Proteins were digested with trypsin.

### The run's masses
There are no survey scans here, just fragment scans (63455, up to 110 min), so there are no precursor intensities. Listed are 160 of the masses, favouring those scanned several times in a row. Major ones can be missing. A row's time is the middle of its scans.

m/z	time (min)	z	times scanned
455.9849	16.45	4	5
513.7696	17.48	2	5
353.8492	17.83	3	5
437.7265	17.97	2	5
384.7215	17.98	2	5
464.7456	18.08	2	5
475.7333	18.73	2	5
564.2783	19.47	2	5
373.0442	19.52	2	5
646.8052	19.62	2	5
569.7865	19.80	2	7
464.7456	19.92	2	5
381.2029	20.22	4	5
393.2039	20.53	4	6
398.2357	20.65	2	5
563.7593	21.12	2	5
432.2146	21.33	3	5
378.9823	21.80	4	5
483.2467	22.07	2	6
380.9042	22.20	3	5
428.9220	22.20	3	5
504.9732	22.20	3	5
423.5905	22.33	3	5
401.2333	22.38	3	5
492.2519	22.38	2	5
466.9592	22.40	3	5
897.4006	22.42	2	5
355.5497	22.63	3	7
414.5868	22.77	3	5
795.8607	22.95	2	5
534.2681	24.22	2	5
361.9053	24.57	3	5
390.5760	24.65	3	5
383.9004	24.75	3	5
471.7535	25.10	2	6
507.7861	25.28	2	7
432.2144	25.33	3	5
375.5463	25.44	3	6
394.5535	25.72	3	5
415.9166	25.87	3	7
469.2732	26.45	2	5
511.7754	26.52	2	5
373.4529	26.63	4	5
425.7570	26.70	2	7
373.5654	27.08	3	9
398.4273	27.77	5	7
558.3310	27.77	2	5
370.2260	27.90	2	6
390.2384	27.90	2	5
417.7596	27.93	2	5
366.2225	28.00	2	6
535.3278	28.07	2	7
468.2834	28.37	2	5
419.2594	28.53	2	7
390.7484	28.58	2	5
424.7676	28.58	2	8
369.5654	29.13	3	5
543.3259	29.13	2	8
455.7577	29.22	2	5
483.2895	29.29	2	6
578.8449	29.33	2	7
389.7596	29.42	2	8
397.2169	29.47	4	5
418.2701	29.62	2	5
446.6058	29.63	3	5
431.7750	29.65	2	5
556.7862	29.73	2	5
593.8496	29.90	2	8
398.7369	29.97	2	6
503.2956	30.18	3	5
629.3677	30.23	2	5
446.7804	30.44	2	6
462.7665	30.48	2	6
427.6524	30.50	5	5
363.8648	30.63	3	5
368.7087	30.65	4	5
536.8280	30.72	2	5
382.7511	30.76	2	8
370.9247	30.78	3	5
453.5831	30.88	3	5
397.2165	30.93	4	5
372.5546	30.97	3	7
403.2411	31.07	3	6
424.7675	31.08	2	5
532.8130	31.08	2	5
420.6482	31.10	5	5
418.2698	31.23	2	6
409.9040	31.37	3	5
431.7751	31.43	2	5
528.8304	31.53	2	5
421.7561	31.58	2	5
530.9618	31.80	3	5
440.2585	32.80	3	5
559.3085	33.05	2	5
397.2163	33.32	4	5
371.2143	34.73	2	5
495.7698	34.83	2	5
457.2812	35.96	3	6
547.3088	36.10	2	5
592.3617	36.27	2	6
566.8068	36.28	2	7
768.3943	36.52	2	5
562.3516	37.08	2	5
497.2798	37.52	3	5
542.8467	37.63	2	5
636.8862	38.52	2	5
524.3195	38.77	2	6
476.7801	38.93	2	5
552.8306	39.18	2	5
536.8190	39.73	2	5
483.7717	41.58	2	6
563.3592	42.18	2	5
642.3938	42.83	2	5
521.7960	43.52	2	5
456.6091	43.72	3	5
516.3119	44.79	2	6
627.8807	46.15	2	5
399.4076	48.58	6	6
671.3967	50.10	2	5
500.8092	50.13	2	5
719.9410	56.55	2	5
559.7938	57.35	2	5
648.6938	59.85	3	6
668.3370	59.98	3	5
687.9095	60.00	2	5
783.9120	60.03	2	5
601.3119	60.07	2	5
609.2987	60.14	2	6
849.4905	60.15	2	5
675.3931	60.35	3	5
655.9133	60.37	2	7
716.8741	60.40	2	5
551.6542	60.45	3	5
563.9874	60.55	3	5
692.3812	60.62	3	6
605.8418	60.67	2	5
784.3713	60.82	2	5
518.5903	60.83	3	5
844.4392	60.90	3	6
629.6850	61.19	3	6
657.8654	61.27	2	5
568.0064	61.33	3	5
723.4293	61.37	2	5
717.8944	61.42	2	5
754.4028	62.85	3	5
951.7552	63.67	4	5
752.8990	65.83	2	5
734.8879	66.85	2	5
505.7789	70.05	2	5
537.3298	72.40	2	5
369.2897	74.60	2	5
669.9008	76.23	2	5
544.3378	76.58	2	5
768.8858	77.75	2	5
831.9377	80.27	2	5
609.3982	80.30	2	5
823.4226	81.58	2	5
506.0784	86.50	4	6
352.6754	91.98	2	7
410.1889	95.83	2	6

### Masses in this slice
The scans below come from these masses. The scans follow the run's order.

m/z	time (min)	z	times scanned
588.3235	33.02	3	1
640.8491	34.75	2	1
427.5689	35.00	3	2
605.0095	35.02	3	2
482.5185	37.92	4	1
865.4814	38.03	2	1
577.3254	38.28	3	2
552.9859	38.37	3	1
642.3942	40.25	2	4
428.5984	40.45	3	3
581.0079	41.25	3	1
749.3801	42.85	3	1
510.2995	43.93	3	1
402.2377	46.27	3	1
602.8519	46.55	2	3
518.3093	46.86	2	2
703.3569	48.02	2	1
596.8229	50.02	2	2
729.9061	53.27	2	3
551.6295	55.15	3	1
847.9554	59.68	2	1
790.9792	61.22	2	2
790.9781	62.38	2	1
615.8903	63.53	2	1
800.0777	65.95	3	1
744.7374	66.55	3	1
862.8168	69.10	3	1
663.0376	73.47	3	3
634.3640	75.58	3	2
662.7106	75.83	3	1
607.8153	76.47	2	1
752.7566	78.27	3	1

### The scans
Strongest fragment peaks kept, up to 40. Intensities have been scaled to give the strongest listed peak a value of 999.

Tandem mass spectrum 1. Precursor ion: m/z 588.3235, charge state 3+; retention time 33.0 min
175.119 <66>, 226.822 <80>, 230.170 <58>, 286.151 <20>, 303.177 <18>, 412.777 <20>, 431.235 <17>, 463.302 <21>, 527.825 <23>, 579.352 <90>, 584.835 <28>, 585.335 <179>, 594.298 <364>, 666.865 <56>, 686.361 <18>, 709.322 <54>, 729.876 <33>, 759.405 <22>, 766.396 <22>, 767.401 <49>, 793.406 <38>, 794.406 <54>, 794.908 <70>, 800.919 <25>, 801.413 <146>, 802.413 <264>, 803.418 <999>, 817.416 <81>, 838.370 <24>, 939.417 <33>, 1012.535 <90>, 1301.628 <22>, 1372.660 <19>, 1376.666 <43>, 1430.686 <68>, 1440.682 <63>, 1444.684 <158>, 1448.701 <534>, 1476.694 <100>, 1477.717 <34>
Annotation: 594.298 [y5]; 585.335 [b5²⁺]; 175.119 [y1]; 666.865 [b6²⁺]; 709.322 [y6]; 939.417 [y8]; 838.370 [y7]; 527.825 [b4²⁺]; 759.405 [b8²⁺]; 463.302 [b3²⁺]; 286.151 [y3-NH3]; 412.777 [b2²⁺]; 686.361 [y9²⁺]; 303.177 [y3]; 431.235 [y4]
Candidate: (+304.21)-SK(+304.21)TEDYQGAR (99%)

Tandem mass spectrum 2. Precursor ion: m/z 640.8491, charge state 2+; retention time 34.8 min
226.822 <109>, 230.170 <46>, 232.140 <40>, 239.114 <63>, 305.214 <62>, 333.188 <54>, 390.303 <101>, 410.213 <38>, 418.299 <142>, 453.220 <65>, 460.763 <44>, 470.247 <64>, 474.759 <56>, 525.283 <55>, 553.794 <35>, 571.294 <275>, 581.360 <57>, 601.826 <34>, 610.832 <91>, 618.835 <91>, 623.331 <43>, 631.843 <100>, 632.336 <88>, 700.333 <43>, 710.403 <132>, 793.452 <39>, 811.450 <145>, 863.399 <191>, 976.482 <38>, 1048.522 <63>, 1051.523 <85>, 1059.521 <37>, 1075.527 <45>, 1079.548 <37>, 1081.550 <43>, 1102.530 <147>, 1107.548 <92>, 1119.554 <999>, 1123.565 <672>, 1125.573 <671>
Annotation: 571.294 [y5]; 863.399 [y7]; 811.450 [b4]; 418.299 [b1]; 710.403 [b3]; 390.303 [a1]; 631.843 [parent-H2O²⁺]; 632.336 [parent-NH3²⁺]; 453.220 [y4-NH3]; 470.247 [y4]; 305.214 [whole tag]; 581.360 [b2]; 474.759 [b5²⁺]; 525.283 [b6²⁺]; 333.188 [y3]; 700.333 [y6]; 232.140 [y2]; 553.794 [b7²⁺]
Candidate: (+304.21)-IYETHTGR (99%)

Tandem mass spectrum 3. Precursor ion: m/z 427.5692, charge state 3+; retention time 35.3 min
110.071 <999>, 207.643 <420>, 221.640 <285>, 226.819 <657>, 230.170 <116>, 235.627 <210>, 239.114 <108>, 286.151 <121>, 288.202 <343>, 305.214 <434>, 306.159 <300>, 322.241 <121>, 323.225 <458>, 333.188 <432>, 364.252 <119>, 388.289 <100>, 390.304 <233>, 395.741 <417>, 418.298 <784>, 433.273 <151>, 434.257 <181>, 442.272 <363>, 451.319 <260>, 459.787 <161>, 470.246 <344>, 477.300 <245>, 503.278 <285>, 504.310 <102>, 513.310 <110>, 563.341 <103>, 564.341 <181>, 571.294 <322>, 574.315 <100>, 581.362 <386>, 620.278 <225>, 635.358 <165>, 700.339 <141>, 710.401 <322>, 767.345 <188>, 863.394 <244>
Same neutral mass as scan 2, in a different charge state. The peaks in common include scan 2's b1, b2, b3, y3, y4, y5, y6 and y7.
Annotation: 110.071 [Imm-H]; 418.298 [b1]; 305.214 [whole tag]; 333.188 [y3]; 581.362 [b2]; 470.246 [y4]; 571.294 [y5]; 710.401 [b3]; 863.394 [y7]; 390.304 [a1]; 235.627 [y4²⁺]; 700.339 [y6]; 286.151 [y5²⁺]; 239.114 [int. TH]
Candidate: (+304.21)-IYETHTGR (99%)

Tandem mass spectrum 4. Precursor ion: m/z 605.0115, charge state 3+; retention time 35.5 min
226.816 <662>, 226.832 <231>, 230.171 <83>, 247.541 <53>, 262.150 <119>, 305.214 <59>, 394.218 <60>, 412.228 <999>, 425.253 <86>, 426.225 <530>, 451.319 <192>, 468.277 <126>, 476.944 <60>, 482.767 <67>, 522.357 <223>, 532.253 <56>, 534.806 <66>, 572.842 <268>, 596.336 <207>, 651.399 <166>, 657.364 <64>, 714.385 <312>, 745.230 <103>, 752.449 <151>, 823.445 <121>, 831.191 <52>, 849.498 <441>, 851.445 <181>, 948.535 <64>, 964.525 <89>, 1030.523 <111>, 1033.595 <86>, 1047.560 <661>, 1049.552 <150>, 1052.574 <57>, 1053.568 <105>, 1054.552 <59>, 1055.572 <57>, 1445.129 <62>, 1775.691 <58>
Annotation: 426.225 [b6²⁺]; 849.498 [y5]; 714.385 [b5]; 522.357 [y2]; 451.319 [y1]; 851.445 [b6]; 651.399 [y3]; 752.449 [y4]; 823.445 [a6]; 964.525 [b7]; 425.253 [y5²⁺]; 482.767 [b7²⁺]; 657.364 [b4]; 305.214 [whole tag]
Candidate: (+304.21)-HGGTGHLPTEAK(+304.21) (99%)

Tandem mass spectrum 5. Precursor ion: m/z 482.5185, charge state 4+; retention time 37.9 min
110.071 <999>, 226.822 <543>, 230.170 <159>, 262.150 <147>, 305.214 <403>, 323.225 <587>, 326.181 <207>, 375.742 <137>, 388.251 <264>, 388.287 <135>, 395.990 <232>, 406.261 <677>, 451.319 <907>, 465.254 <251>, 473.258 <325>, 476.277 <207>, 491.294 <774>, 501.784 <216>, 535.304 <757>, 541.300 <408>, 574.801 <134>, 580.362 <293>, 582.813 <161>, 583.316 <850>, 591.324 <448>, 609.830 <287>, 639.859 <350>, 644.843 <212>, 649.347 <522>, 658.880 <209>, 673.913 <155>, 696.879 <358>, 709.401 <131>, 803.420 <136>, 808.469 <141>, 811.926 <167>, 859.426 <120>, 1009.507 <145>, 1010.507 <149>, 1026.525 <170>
Annotation: 110.071 [Imm-H]; 451.319 [y1]; 583.316 [y6²⁺]; 535.304 [b2]; 406.261 [b1]; 649.347 [b3]; 541.300 [b6²⁺]; 305.214 [whole tag]; 696.879 [y8²⁺]; 639.859 [y7²⁺]; 580.362 [y2]; 609.830 [b7²⁺]; 501.784 [y5²⁺]; 574.801 [y6-NH3²⁺]; 709.401 [y3]
Candidate: (+304.21)-TENLYRHEEK(+304.21) (99%)

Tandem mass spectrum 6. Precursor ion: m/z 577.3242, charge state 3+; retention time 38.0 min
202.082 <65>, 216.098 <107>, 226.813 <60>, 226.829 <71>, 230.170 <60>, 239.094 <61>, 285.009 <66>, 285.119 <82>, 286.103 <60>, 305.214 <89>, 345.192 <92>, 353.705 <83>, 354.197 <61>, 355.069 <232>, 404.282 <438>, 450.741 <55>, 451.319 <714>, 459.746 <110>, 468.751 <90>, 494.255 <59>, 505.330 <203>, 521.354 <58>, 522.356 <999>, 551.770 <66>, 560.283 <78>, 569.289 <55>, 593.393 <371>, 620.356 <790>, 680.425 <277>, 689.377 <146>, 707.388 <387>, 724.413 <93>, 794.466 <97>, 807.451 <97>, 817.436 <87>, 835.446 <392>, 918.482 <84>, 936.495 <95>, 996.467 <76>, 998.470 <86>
Annotation: 522.356 [y2]; 620.356 [b3]; 451.319 [y1]; 404.282 [b1]; 835.446 [b5]; 707.388 [b4]; 593.393 [y3]; 680.425 [y4]; 505.330 [b2]; 689.377 [b4-H2O]; 216.098 [int. SQ]; 794.466 [y5]; 807.451 [a5]; 936.495 [b6]; 305.214 [whole tag]; 817.436 [b5-H2O]; 918.482 [b6-H2O]; 202.082 [int. NS]
Candidate: (+304.21)-VTDSQTNSAAK(+304.21) (99%)

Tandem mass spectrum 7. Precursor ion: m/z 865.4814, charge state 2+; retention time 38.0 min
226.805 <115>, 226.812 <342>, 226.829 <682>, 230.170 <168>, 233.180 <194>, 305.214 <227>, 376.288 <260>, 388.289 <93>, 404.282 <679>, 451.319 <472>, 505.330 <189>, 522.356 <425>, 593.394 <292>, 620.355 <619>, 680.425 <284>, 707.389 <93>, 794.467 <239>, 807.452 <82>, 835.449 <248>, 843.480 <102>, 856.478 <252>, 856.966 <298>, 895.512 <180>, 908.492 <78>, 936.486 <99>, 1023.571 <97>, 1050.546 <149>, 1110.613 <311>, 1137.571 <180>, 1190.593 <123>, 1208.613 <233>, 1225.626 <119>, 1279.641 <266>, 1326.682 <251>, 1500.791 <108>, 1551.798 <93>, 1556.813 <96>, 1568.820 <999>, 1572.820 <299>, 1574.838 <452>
Same neutral mass as scan 6, at another charge and at about the same time. The peaks in common include that scan's b4, b5, b6, y1, y2, y3, y4 and y5.
Annotation: 404.282 [b1]; 620.355 [b3]; 451.319 [y1]; 522.356 [y2]; 1110.613 [y8]; 856.966 [parent-NH3²⁺]; 593.394 [y3]; 680.425 [y4]; 1279.641 [b10]; 376.288 [a1]; 856.478 [parent-H2O²⁺]; 1326.682 [y10]; 835.449 [b5]; 794.467 [y5]; 1208.613 [b9]; 305.214 [whole tag]; 505.330 [b2]; 895.512 [y6]; 1137.571 [b8]; 1050.546 [b7]; 1190.593 [b9-H2O]; 1225.626 [y9]; 936.486 [b6]; 1023.571 [y7]; 707.389 [b4]; 807.452 [a5]
Candidate: (+304.21)-VTDSQTNSAAK(+304.21) (99%)

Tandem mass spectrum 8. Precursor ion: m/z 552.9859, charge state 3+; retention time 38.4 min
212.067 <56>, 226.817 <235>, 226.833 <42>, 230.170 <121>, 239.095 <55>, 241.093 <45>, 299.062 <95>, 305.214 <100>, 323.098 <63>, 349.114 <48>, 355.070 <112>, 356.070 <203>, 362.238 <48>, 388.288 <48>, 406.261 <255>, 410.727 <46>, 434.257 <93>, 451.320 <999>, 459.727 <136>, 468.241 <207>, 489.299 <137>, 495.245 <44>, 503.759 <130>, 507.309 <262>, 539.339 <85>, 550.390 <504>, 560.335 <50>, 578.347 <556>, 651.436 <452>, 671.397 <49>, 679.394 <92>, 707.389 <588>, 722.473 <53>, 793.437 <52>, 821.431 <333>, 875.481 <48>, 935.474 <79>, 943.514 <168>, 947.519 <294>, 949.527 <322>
Annotation: 451.320 [y1]; 707.389 [b4]; 578.347 [b3]; 550.390 [y2]; 651.436 [y3]; 821.431 [b5]; 507.309 [b2]; 406.261 [b1]; 489.299 [b2-H2O]; 305.214 [whole tag]; 679.394 [a4]; 935.474 [b6]; 722.473 [y4]; 793.437 [a5]; 560.335 [b3-H2O]
Candidate: (+304.21)-TTAQ(+0.98)NNATVK(+304.21) (98%)

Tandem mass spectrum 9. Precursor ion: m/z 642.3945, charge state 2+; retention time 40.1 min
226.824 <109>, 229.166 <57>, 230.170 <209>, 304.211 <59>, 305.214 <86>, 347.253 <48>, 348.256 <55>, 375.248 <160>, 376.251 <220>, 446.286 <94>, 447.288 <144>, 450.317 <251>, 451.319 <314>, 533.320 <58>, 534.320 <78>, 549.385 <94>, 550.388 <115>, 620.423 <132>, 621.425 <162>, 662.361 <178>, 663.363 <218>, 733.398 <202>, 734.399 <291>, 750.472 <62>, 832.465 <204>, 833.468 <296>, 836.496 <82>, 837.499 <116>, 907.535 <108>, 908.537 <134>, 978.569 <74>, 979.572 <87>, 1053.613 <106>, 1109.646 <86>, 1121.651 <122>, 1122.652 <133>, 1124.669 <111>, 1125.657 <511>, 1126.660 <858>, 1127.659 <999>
Annotation: 451.319 [y1]; 833.468 [b6]; 734.399 [b5]; 376.251 [b1]; 663.363 [b4]; 621.425 [y3]; 447.288 [b2]; 908.537 [y6]; 837.499 [y5]; 550.388 [y2]; 305.214 [whole tag]; 534.320 [b3]; 750.472 [y4]; 348.256 [a1]
Candidate: (+304.21)-AASEAVK(+304.21) (99%)

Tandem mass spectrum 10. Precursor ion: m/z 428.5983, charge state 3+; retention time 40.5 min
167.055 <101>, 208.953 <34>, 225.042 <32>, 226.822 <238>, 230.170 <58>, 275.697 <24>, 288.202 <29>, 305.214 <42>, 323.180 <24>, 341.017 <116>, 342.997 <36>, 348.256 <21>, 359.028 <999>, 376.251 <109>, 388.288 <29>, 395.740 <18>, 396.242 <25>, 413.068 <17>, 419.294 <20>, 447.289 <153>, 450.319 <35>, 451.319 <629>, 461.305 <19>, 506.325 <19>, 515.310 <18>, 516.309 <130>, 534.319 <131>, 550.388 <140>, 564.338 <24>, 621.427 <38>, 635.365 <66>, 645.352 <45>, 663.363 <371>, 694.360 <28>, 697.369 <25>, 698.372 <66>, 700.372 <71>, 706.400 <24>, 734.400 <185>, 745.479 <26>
Same neutral mass as scan 9, at another charge and at about the same time. Shared peaks include that scan's b1, b2, b3, b4, b5, y1, y2 and y3.
Annotation: 451.319 [y1]; 663.363 [b4]; 734.400 [b5]; 447.289 [b2]; 550.388 [y2]; 534.319 [b3]; 516.309 [b3-H2O]; 376.251 [b1]; 635.365 [a4]; 645.352 [b4-H2O]; 305.214 [whole tag]; 621.427 [y3]; 275.697 [y2²⁺]; 706.400 [a5]; 348.256 [a1]; 419.294 [a2]; 506.325 [a3]
Candidate: (+304.21)-AASEAVK(+304.21) (99%)

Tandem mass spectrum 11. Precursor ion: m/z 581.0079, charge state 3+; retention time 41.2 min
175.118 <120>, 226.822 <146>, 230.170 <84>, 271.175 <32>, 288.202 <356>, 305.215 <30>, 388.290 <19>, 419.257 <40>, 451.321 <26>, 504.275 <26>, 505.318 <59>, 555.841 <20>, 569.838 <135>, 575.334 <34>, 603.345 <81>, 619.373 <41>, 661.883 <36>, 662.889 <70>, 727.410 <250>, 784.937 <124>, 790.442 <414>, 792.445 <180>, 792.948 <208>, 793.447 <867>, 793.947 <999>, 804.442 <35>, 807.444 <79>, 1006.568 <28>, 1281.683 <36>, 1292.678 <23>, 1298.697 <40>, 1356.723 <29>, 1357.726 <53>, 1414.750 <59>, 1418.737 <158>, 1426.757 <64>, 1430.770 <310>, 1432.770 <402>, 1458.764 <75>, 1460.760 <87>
Annotation: 288.202 [y2]; 727.410 [b8²⁺]; 569.838 [b5²⁺]; 175.118 [y1]; 603.345 [y5]; 662.889 [b7²⁺]; 505.318 [b4²⁺]; 619.373 [b6²⁺]; 419.257 [b1]; 661.883 [y9²⁺]; 575.334 [parent-NH3³⁺]; 271.175 [y2-NH3]; 305.215 [whole tag]; 504.275 [y4]
Candidate: (+304.21)-NTGK(+304.21)EVSEIR (99%)

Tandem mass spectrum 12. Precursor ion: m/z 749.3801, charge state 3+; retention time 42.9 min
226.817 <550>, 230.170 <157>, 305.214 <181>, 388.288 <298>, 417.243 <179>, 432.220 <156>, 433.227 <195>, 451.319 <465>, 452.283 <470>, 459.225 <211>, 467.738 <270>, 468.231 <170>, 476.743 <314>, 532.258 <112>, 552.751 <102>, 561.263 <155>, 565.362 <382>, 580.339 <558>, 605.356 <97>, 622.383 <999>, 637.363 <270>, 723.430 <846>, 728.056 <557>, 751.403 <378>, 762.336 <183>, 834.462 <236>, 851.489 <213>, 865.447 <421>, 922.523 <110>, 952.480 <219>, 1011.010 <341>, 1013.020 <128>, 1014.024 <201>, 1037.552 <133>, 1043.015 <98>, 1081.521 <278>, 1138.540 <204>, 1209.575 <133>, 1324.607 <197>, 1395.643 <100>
Annotation: 622.383 [y3]; 723.430 [y4]; 580.339 [b2]; 452.283 [b1]; 451.319 [y1]; 865.447 [b5]; 565.362 [y2]; 751.403 [b4]; 1081.521 [b7]; 637.363 [b3]; 834.462 [y5-NH3]; 952.480 [b6]; 851.489 [y5]; 1138.540 [b8]; 1324.607 [b10]; 305.214 [whole tag]; 417.243 [y5-H2O²⁺]; 1209.575 [b9]; 1037.552 [y7]; 922.523 [y6]; 1395.643 [b11]; 605.356 [y3-NH3]
Candidate: (+304.21)-FQGNNSEGADAQTGNK(+304.21) (99%)

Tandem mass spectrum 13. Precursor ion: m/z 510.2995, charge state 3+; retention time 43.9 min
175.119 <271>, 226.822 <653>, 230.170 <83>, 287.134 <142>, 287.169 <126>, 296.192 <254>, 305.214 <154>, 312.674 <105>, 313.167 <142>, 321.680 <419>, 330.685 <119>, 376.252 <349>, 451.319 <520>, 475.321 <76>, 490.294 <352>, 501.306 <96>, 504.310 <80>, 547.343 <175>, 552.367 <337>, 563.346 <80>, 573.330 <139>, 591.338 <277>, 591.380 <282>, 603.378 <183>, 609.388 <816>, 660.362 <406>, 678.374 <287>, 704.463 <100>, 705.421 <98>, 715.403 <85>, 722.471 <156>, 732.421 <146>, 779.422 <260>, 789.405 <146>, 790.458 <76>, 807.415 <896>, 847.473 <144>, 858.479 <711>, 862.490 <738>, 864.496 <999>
Annotation: 807.415 [b5]; 609.388 [y3]; 451.319 [y1]; 660.362 [b4-H2O]; 490.294 [b2]; 376.252 [b1]; 552.367 [y2]; 678.374 [b4]; 591.380 [y3-H2O]; 591.338 [b3]; 779.422 [a5]; 296.192 [y3-H2O²⁺]; 722.471 [y4]; 305.214 [whole tag]; 789.405 [b5-H2O]; 573.330 [b3-H2O]; 704.463 [y4-H2O]; 563.346 [a3]
Candidate: (+304.21)-ANTSEIGTK(+304.21) (99%)

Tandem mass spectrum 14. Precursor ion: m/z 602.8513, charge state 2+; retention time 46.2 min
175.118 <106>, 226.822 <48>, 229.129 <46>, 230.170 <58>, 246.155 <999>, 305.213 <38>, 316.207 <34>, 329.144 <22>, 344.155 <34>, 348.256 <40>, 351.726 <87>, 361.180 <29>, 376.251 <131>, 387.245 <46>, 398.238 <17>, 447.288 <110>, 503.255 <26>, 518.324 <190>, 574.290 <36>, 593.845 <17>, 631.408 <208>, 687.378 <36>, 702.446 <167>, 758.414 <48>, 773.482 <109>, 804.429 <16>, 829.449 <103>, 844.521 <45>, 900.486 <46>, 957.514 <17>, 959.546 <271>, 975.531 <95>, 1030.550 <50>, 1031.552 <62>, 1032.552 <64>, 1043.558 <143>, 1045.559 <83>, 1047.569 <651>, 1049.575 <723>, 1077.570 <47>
Annotation: 246.155 [y2]; 959.546 [b8]; 631.408 [b4]; 518.324 [b3]; 702.446 [b5]; 376.251 [b1]; 447.288 [b2]; 773.482 [b6]; 175.118 [y1]; 829.449 [y9]; 758.414 [y8]; 229.129 [y2-NH3]; 844.521 [b7]; 348.256 [a1]; 305.213 [whole tag]; 574.290 [y6]; 687.378 [y7]; 344.155 [y3-NH3]; 361.180 [y3]; 503.255 [y5]; 329.144 [int. AAAD]; 593.845 [parent-H2O²⁺]
Candidate: (+304.21)-AAALAAADAR (99%)

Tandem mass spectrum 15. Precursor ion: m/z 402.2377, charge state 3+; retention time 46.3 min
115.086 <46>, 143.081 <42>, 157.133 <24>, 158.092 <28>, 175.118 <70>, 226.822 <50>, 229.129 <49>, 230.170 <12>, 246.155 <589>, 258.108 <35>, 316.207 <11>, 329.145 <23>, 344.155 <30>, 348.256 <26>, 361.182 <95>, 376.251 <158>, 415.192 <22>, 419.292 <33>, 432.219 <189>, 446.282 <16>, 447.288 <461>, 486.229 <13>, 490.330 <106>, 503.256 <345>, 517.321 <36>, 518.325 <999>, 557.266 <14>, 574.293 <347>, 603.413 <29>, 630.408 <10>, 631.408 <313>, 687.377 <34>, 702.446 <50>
The same neutral mass as scan 14, in a different charge state and at about the same time. The peaks in common include scan 14's b4, b5, y1, y2, y3, y5, y6 and y7.
Annotation: 518.325 [b3]; 246.155 [y2]; 447.288 [b2]; 574.293 [y6]; 503.256 [y5]; 631.408 [b4]; 432.219 [y4]; 376.251 [b1]; 490.330 [a3]; 361.182 [y3]; 175.118 [y1]; 702.446 [b5]; 229.129 [y2-NH3]; 115.086 [int. AA-CO]; 143.081 [int. AA]; 258.108 [int. AAD]; 687.377 [y7]; 419.292 [a2]; 344.155 [y3-NH3]; 603.413 [a4]; 158.092 [y1-NH3]; 348.256 [a1]; 329.145 [int. AAAD]; 415.192 [y4-NH3]; 557.266 [y6-NH3]; 486.229 [y5-NH3]
Candidate: (+304.21)-AAALAAADAR (99%)

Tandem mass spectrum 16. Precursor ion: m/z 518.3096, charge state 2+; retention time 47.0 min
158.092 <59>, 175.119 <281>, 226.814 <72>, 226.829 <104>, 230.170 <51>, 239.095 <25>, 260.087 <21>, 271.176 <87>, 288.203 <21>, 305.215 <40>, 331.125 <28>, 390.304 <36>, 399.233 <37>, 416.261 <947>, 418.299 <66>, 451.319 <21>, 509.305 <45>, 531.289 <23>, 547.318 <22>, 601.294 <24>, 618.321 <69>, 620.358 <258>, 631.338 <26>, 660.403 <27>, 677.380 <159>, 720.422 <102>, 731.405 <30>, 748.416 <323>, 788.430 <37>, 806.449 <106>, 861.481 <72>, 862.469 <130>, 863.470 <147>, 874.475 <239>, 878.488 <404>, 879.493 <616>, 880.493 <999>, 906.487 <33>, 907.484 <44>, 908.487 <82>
Annotation: 416.261 [y4]; 748.416 [b5]; 175.119 [y1]; 620.358 [b3]; 677.380 [b4]; 720.422 [a5]; 271.176 [y2-NH3]; 618.321 [y6]; 418.299 [b1]; 158.092 [y1-NH3]; 509.305 [parent-H2O²⁺]; 305.215 [whole tag]; 399.233 [y4-NH3]; 390.304 [a1]; 331.125 [int. SDGA]; 601.294 [y6-NH3]; 531.289 [y5]; 288.203 [y2]; 260.087 [int. SDG]
Candidate: (+304.21)-LSDGALR (99%)

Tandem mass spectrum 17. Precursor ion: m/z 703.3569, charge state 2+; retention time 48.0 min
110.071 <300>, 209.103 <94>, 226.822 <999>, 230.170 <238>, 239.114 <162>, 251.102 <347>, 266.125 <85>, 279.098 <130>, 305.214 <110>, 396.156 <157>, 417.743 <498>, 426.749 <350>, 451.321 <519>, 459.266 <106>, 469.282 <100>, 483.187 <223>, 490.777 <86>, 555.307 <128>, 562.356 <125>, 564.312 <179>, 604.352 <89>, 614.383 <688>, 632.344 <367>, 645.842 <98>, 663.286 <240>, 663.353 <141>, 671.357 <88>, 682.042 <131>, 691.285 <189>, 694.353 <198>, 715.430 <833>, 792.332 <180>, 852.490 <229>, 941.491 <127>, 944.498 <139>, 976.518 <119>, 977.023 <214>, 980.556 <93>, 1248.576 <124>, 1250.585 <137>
Annotation: 715.430 [y3]; 614.383 [y2]; 451.321 [y1]; 417.743 [y4-H2O²⁺]; 426.749 [y4²⁺]; 251.102 [a2]; 110.071 [Imm-H]; 663.286 [a6]; 852.490 [y4]; 483.187 [b4]; 694.353 [parent-H2O²⁺]; 691.285 [b6]; 792.332 [b7]; 564.312 [y7²⁺]; 239.114 [int. HT]; 279.098 [b2]; 555.307 [y7-H2O²⁺]; 305.214 [whole tag]; 645.842 [y8²⁺]; 209.103 [int. AH]; 980.556 [y6]; 490.777 [y6²⁺]; 266.125 [int. GAH]
Candidate: DYFGAHTYK(+304.21) (99%)

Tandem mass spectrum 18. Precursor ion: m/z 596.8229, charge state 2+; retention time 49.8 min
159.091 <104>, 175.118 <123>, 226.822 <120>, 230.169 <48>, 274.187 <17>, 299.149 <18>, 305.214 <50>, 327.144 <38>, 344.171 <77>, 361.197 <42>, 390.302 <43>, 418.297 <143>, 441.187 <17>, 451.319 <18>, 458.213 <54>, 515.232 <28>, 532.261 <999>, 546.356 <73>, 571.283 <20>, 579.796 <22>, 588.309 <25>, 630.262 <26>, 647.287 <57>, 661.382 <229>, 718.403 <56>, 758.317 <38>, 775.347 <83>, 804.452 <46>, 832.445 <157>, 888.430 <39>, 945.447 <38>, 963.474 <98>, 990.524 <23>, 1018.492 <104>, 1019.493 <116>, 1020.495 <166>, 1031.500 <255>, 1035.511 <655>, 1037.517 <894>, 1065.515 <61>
Annotation: 532.261 [y4]; 661.382 [b3]; 832.445 [b5]; 418.297 [b1]; 175.118 [y1]; 159.091 [Imm-W]; 775.347 [y6]; 344.171 [y2-NH3]; 546.356 [b2]; 647.287 [y5]; 718.403 [b4]; 458.213 [y3-NH3]; 305.214 [whole tag]; 804.452 [a5]; 390.302 [a1]; 361.197 [y2]; 758.317 [y6-NH3]; 515.232 [y4-NH3]; 630.262 [y5-NH3]; 588.309 [parent-NH3²⁺]
Candidate: (+304.21)-LQDGNWR (99%)

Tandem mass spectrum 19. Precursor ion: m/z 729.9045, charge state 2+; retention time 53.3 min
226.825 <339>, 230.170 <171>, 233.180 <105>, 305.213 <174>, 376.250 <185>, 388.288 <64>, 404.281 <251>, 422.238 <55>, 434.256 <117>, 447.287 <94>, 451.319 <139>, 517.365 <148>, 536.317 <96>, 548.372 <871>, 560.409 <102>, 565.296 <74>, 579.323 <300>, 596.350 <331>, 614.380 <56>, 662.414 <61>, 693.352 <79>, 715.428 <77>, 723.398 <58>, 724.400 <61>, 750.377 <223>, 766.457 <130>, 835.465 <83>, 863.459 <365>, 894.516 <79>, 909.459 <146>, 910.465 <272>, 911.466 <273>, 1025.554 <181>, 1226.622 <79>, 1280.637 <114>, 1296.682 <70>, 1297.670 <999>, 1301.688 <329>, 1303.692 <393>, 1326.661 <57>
Annotation: 863.459 [b5]; 596.350 [y5]; 579.323 [y5-NH3]; 750.377 [b4]; 1025.554 [y9]; 305.213 [whole tag]; 766.457 [y7]; 434.256 [b1]; 835.465 [a5]; 693.352 [b3]; 894.516 [y8]; 565.296 [b2]; 422.238 [int. PPVQ]
Candidate: (+304.21)-EMQGLPPVQR (99%)

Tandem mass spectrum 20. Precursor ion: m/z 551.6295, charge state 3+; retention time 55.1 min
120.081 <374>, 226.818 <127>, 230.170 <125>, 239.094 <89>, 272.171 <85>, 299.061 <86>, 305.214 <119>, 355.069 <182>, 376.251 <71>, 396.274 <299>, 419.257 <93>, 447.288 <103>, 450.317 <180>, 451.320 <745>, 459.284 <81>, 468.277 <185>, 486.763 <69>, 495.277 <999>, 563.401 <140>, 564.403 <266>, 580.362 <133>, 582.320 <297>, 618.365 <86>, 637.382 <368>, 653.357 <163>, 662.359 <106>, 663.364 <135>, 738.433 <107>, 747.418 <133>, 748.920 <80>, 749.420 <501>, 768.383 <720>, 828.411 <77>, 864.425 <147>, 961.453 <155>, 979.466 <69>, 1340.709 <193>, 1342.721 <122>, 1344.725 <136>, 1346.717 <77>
Annotation: 451.320 [y1]; 768.383 [b4]; 120.081 [Imm-F]; 637.382 [y3]; 582.320 [b2]; 468.277 [b1]; 653.357 [b3]; 580.362 [y2]; 305.214 [whole tag]; 738.433 [y4]
Candidate: (+304.21)-YNADFTGEK(+304.21) (99%)

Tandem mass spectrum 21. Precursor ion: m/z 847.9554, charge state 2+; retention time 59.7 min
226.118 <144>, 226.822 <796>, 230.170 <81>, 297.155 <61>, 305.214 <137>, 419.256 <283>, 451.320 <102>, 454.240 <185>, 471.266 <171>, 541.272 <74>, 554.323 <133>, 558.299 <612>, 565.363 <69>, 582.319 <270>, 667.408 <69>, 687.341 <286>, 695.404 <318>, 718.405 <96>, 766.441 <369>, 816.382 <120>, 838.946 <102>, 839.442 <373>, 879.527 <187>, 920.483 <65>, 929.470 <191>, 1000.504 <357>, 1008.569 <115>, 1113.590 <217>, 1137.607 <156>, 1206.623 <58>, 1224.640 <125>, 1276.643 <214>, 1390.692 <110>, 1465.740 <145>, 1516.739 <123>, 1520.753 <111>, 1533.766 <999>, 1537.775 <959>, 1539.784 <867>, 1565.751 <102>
Annotation: 558.299 [y5]; 839.442 [parent-NH3²⁺]; 766.441 [b4]; 1000.504 [y9]; 695.404 [b3]; 687.341 [y6]; 419.256 [b1]; 582.319 [b2]; 1113.590 [y10]; 1276.643 [y11]; 929.470 [y8]; 879.527 [b5]; 454.240 [y4-NH3]; 471.266 [y4]; 1137.607 [b7]; 226.118 [int. PQ]; 305.214 [whole tag]; 554.323 [a2]; 1224.640 [b8]; 816.382 [y7]; 1008.569 [b6]; 838.946 [parent-H2O²⁺]; 541.272 [y5-NH3]; 667.408 [a3]; 297.155 [int. PQA]; 1206.623 [b8-H2O]
Candidate: (+304.21)-NYLALEESPQAR (99%)

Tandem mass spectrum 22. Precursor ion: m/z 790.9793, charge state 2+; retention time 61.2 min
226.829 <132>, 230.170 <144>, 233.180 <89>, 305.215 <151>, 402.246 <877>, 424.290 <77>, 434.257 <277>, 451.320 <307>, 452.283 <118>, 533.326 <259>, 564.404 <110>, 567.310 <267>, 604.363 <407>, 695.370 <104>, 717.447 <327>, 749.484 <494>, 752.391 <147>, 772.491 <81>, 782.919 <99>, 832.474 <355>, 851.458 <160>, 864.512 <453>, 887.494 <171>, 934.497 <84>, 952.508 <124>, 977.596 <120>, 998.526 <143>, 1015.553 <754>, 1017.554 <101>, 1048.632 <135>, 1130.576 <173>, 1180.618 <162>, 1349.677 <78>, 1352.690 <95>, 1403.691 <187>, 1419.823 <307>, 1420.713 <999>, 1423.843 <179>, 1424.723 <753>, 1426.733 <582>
Annotation: 749.484 [y5]; 864.512 [y6]; 604.363 [b3]; 832.474 [b5]; 717.447 [b4]; 451.320 [y1]; 434.257 [b1]; 533.326 [b2]; 305.215 [whole tag]; 1048.632 [y8]; 977.596 [y7]; 564.404 [y2]; 1017.554 [b8]
Candidate: (+304.21)-EVAIN(+0.98)GGALK(+304.21) (99%)

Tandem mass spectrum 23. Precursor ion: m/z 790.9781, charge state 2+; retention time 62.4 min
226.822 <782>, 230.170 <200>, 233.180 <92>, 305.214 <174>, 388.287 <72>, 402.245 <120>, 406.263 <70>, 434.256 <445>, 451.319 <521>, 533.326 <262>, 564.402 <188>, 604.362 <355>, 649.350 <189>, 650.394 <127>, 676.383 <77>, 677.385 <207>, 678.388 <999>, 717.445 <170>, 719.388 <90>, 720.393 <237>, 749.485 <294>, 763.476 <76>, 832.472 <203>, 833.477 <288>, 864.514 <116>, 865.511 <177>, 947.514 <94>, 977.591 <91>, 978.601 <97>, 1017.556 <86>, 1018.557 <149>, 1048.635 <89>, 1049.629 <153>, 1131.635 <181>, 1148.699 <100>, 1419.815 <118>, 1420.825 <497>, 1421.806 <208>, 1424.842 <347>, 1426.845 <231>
Same precursor as scan 22. Shared peaks include scan 22's b5, b8, y1, y2, y5, y6, y7 and y8.
Annotation: 451.319 [y1]; 434.256 [b1]; 604.362 [b3]; 749.485 [y5]; 533.326 [b2]; 832.472 [b5]; 564.402 [y2]; 305.214 [whole tag]; 717.445 [b4]; 864.514 [y6]; 978.601 [y7 13C]; 977.591 [y7]; 1048.635 [y8]; 1017.556 [b8]; 406.263 [a1]
Candidate: (+304.21)-EVAIN(+0.98)GGALK(+304.21) (99%)

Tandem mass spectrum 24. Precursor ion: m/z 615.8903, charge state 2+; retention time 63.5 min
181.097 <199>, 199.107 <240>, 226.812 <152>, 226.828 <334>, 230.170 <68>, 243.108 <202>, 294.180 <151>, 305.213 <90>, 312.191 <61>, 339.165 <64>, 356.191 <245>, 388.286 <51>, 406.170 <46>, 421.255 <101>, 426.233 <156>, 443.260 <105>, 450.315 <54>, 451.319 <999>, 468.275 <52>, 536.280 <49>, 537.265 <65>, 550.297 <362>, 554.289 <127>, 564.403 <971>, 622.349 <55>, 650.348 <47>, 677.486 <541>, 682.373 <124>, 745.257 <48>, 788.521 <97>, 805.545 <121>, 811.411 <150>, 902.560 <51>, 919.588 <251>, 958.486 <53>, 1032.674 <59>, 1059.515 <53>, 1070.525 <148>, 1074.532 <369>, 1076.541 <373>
Annotation: 451.319 [y1]; 564.403 [y2]; 677.486 [y3]; 554.289 [b5]; 305.213 [whole tag]; 537.265 [b5-NH3]; 536.280 [b5-H2O]; 650.348 [b6-NH3]
Candidate: (+42.01)-VANINLIK(+304.21) (90%)
Apparently also in the isolation window: (+304.21)-YVDEFVR (2+, m/z 616.33): 421.255 [y3]; 550.297 [y4]; 682.373 [b3]; 811.411 [b4]; 958.486 [b5]

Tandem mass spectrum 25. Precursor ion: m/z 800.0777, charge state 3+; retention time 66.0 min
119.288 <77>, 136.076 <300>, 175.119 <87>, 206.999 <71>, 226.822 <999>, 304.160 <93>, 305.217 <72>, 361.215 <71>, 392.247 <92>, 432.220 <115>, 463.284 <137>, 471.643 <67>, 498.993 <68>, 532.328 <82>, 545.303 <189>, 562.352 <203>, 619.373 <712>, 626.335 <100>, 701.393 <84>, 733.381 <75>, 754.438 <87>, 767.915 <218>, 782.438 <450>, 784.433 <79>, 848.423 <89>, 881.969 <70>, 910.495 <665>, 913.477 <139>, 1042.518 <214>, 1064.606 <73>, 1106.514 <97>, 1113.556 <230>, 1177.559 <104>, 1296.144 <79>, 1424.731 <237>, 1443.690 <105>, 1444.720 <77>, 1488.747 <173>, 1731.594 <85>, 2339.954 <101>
Annotation: 619.373 [b4]; 910.495 [b6]; 782.438 [b5]; 136.076 [Imm-Y]; 1424.731 [y13-CH4SO]; 1113.556 [y10-CH4SO]; 1042.518 [y9-CH4SO]; 562.352 [b3]; 545.303 [y4]; 1488.747 [y13]; 913.477 [y8-CH4SO]; 463.284 [b2]; 432.220 [y3]; 1177.559 [y10]; 1106.514 [y9]; 304.160 [y2]; 392.247 [b1]; 848.423 [y7]; 175.119 [y1]; 754.438 [a5]; 701.393 [y6]; 784.433 [y7-CH4SO]; 305.217 [whole tag]
Candidate: (+304.21)-SAVGYQPTLAEEM(+15.99)GVLQER (99%)

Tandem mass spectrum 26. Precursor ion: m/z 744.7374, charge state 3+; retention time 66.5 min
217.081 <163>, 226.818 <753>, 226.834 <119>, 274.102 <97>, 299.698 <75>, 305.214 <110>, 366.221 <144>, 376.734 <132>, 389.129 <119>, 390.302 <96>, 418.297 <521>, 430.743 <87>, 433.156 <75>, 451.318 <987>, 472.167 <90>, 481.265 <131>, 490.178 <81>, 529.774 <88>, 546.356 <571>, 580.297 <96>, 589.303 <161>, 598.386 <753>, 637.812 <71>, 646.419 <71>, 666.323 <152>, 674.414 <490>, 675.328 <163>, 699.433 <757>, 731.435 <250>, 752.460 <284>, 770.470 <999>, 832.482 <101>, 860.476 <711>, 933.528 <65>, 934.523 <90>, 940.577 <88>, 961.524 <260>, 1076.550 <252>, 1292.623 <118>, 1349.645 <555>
Annotation: 770.470 [y4]; 451.318 [y1]; 699.433 [y3]; 598.386 [y2]; 860.476 [b5]; 546.356 [b2]; 1349.645 [b10]; 418.297 [b1]; 674.414 [b3]; 752.460 [y4-H2O]; 961.524 [b6]; 1076.550 [b7]; 731.435 [b4]; 217.081 [int. TD]; 376.734 [y4-H2O²⁺]; 389.129 [int. DTDG]; 1292.623 [b9]; 305.214 [whole tag]; 832.482 [a5]; 274.102 [int. TDG]; 390.302 [a1]; 940.577 [y6]; 433.156 [int. TDTD]; 299.698 [y2²⁺]; 646.419 [a3]; 933.528 [a6]
Candidate: (+304.21)-IQQGETDTDGIATFK(+304.21) (99%)

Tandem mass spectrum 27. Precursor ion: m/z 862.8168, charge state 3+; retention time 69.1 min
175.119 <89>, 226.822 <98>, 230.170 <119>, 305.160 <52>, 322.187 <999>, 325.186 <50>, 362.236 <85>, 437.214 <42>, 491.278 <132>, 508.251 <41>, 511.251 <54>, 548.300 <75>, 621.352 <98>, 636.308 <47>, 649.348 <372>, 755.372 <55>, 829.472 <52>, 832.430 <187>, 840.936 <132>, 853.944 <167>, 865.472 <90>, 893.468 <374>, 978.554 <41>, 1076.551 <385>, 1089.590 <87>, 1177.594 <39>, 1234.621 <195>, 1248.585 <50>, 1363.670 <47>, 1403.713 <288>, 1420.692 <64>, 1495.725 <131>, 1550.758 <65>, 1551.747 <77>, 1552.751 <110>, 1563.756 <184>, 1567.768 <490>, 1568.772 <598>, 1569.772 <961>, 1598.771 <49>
Annotation: 1089.590 [y8-NH3]; 362.236 [b1]; 829.472 [b5]; 978.554 [y7]
Candidate: (+304.21)-GPQIEPVLENVQPNSAASK(+304.21) (60%)

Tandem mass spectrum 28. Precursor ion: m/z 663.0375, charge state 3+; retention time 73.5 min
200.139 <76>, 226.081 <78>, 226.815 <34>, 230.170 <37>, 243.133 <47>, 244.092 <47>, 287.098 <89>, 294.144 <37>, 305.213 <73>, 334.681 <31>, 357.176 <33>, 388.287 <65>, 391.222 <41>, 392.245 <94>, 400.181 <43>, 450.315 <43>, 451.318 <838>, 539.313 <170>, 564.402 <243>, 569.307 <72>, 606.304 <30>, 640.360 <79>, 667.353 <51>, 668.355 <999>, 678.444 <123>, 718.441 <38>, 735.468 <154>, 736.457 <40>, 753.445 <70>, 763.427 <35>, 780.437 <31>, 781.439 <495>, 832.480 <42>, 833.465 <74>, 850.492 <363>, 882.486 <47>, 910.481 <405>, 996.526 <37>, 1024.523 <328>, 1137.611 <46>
Annotation: 668.355 [b3]; 451.318 [y1]; 781.439 [b4]; 910.481 [b5]; 850.492 [y5]; 1024.523 [b6]; 564.402 [y2]; 539.313 [b2]; 735.468 [y4]; 678.444 [y3]; 392.245 [b1]; 287.098 [int. N(+0.98)GN]; 640.360 [a3]; 226.081 [int. EN-H2O]; 833.465 [y5-NH3]; 305.213 [whole tag]; 753.445 [a4]; 244.092 [int. EN]; 882.486 [a5]; 243.133 [int. EI]; 1137.611 [b7]; 400.181 [int. NLN(+0.98)G]; 718.441 [y4-NH3]; 996.526 [a6]; 763.427 [b4-H2O]; 357.176 [int. IEN]
Candidate: (+304.21)-SFEIENLN(+0.98)GNIK(+304.21) (99%)

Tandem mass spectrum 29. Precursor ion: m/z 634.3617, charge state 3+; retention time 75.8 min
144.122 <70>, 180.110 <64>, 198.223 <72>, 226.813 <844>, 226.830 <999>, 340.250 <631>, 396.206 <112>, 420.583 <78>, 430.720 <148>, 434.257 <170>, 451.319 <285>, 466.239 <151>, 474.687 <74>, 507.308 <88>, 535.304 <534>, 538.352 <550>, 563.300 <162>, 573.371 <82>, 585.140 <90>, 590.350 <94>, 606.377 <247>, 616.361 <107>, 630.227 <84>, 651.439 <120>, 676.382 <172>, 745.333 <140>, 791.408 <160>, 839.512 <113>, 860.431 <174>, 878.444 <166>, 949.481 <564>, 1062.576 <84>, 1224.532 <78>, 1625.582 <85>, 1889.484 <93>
Annotation: 949.481 [b6]; 538.352 [y2]; 535.304 [a2]; 451.319 [y1]; 860.431 [b5-H2O]; 676.382 [b3]; 434.257 [b1]; 878.444 [b5]; 563.300 [b2]; 791.408 [b4]; 651.439 [y3]; 839.512 [y5]; 1062.576 [b7]
Candidate: (+304.21)-EELDSAISTLSK(+304.21) (99%)

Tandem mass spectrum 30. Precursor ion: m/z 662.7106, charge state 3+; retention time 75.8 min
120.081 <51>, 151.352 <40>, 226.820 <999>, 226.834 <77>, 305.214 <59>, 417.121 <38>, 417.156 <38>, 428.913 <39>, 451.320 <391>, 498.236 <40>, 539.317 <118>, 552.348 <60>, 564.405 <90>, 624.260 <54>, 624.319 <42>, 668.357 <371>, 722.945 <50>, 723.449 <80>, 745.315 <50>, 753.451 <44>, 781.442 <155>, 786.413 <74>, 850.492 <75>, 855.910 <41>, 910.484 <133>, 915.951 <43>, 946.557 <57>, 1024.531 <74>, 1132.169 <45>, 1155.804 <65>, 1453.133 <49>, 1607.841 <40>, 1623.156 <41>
Against scan 28, the neutral mass is about 0.98 Da lighter. Recurring here: that scan's b2, b3, b4, b5, b6, y1 and y2.
Annotation: 451.320 [y1]; 668.357 [b3]; 781.442 [b4]; 910.484 [b5]; 539.317 [b2]; 564.405 [y2]; 1024.531 [b6]; 305.214 [whole tag]; 120.081 [Imm-F]; 753.451 [a4]
Candidate: (+304.21)-SFEIENLNGNIK(+304.21) (99%)

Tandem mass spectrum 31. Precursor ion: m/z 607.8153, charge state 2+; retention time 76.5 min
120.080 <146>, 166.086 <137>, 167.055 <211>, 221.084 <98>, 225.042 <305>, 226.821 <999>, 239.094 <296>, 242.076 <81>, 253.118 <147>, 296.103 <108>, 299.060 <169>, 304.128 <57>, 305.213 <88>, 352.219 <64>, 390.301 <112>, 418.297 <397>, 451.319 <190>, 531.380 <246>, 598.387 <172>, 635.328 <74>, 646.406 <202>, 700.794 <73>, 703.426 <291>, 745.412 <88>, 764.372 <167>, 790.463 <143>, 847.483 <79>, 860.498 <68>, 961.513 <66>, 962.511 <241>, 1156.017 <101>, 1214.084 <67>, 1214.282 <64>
Annotation: 418.297 [b1]; 703.426 [b4]; 531.380 [b2]; 962.511 [b7]; 646.406 [b3]; 253.118 [y2]; 120.080 [Imm-F]; 790.463 [b5]; 166.086 [y1]; 390.301 [a1]; 305.213 [whole tag]; 847.483 [b6]
Candidate: (+304.21)-LLDGSGDSF (99%)

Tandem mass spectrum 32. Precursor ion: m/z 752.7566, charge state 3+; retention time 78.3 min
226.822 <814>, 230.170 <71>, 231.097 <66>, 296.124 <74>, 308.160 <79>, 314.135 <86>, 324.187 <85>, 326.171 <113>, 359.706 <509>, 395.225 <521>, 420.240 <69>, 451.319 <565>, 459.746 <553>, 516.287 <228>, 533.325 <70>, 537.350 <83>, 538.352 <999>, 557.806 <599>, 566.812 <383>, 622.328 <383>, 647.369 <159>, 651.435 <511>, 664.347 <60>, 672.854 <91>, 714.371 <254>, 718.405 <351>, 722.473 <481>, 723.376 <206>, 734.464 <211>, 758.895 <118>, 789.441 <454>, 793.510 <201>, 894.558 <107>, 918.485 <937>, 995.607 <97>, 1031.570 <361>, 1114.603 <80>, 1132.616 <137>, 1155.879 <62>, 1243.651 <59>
Annotation: 538.352 [y2]; 918.485 [b6]; 451.319 [y1]; 651.435 [y3]; 722.473 [y4]; 789.441 [b5]; 1031.570 [b7]; 718.405 [b4]; 793.510 [y5]; 647.369 [b3]; 1132.616 [b8]; 894.558 [y6]; 995.607 [y7]; 1114.603 [b8-H2O]; 533.325 [b2]; 420.240 [b1]; 231.097 [int. TE]; 1243.651 [b9-H2O]
Candidate: (+304.21)-DLNAAELTETTAALSK(+304.21) (99%)

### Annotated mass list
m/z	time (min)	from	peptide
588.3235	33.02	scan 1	(+304.21)-SK(+304.21)TEDYQGAR
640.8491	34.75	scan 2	(+304.21)-IYETHTGR
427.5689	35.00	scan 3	(+304.21)-IYETHTGR
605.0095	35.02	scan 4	(+304.21)-HGGTGHLPTEAK(+304.21)
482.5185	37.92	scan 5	(+304.21)-TENLYRHEEK(+304.21)
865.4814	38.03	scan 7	(+304.21)-VTDSQTNSAAK(+304.21)
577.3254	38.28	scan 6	(+304.21)-VTDSQTNSAAK(+304.21)
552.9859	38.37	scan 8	(+304.21)-TTAQ(+0.98)NNATVK(+304.21)
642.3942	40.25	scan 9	(+304.21)-AASEAVK(+304.21)
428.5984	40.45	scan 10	(+304.21)-AASEAVK(+304.21)
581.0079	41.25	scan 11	(+304.21)-NTGK(+304.21)EVSEIR
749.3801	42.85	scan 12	(+304.21)-FQGNNSEGADAQTGNK(+304.21)
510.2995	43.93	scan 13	(+304.21)-ANTSEIGTK(+304.21)
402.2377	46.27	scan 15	(+304.21)-AAALAAADAR
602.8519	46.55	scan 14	(+304.21)-AAALAAADAR
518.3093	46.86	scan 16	(+304.21)-LSDGALR
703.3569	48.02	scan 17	DYFGAHTYK(+304.21)
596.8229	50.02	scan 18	(+304.21)-LQDGNWR
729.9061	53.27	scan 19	(+304.21)-EMQGLPPVQR
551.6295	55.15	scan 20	(+304.21)-YNADFTGEK(+304.21)
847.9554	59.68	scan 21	(+304.21)-NYLALEESPQAR
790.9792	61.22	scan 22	(+304.21)-EVAIN(+0.98)GGALK(+304.21)
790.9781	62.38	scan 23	(+304.21)-EVAIN(+0.98)GGALK(+304.21)
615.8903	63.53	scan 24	(+42.01)-VANINLIK(+304.21)
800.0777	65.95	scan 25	(+304.21)-SAVGYQPTLAEEM(+15.99)GVLQER
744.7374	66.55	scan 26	(+304.21)-IQQGETDTDGIATFK(+304.21)
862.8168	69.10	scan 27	(+304.21)-GPQIEPVLENVQPNSAASK(+304.21) (uncertain)
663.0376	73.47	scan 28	(+304.21)-SFEIENLN(+0.98)GNIK(+304.21)
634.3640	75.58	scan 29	(+304.21)-EELDSAISTLSK(+304.21)
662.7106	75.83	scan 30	(+304.21)-SFEIENLNGNIK(+304.21)
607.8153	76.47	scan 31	(+304.21)-LLDGSGDSF
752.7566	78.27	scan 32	(+304.21)-DLNAAELTETTAALSK(+304.21)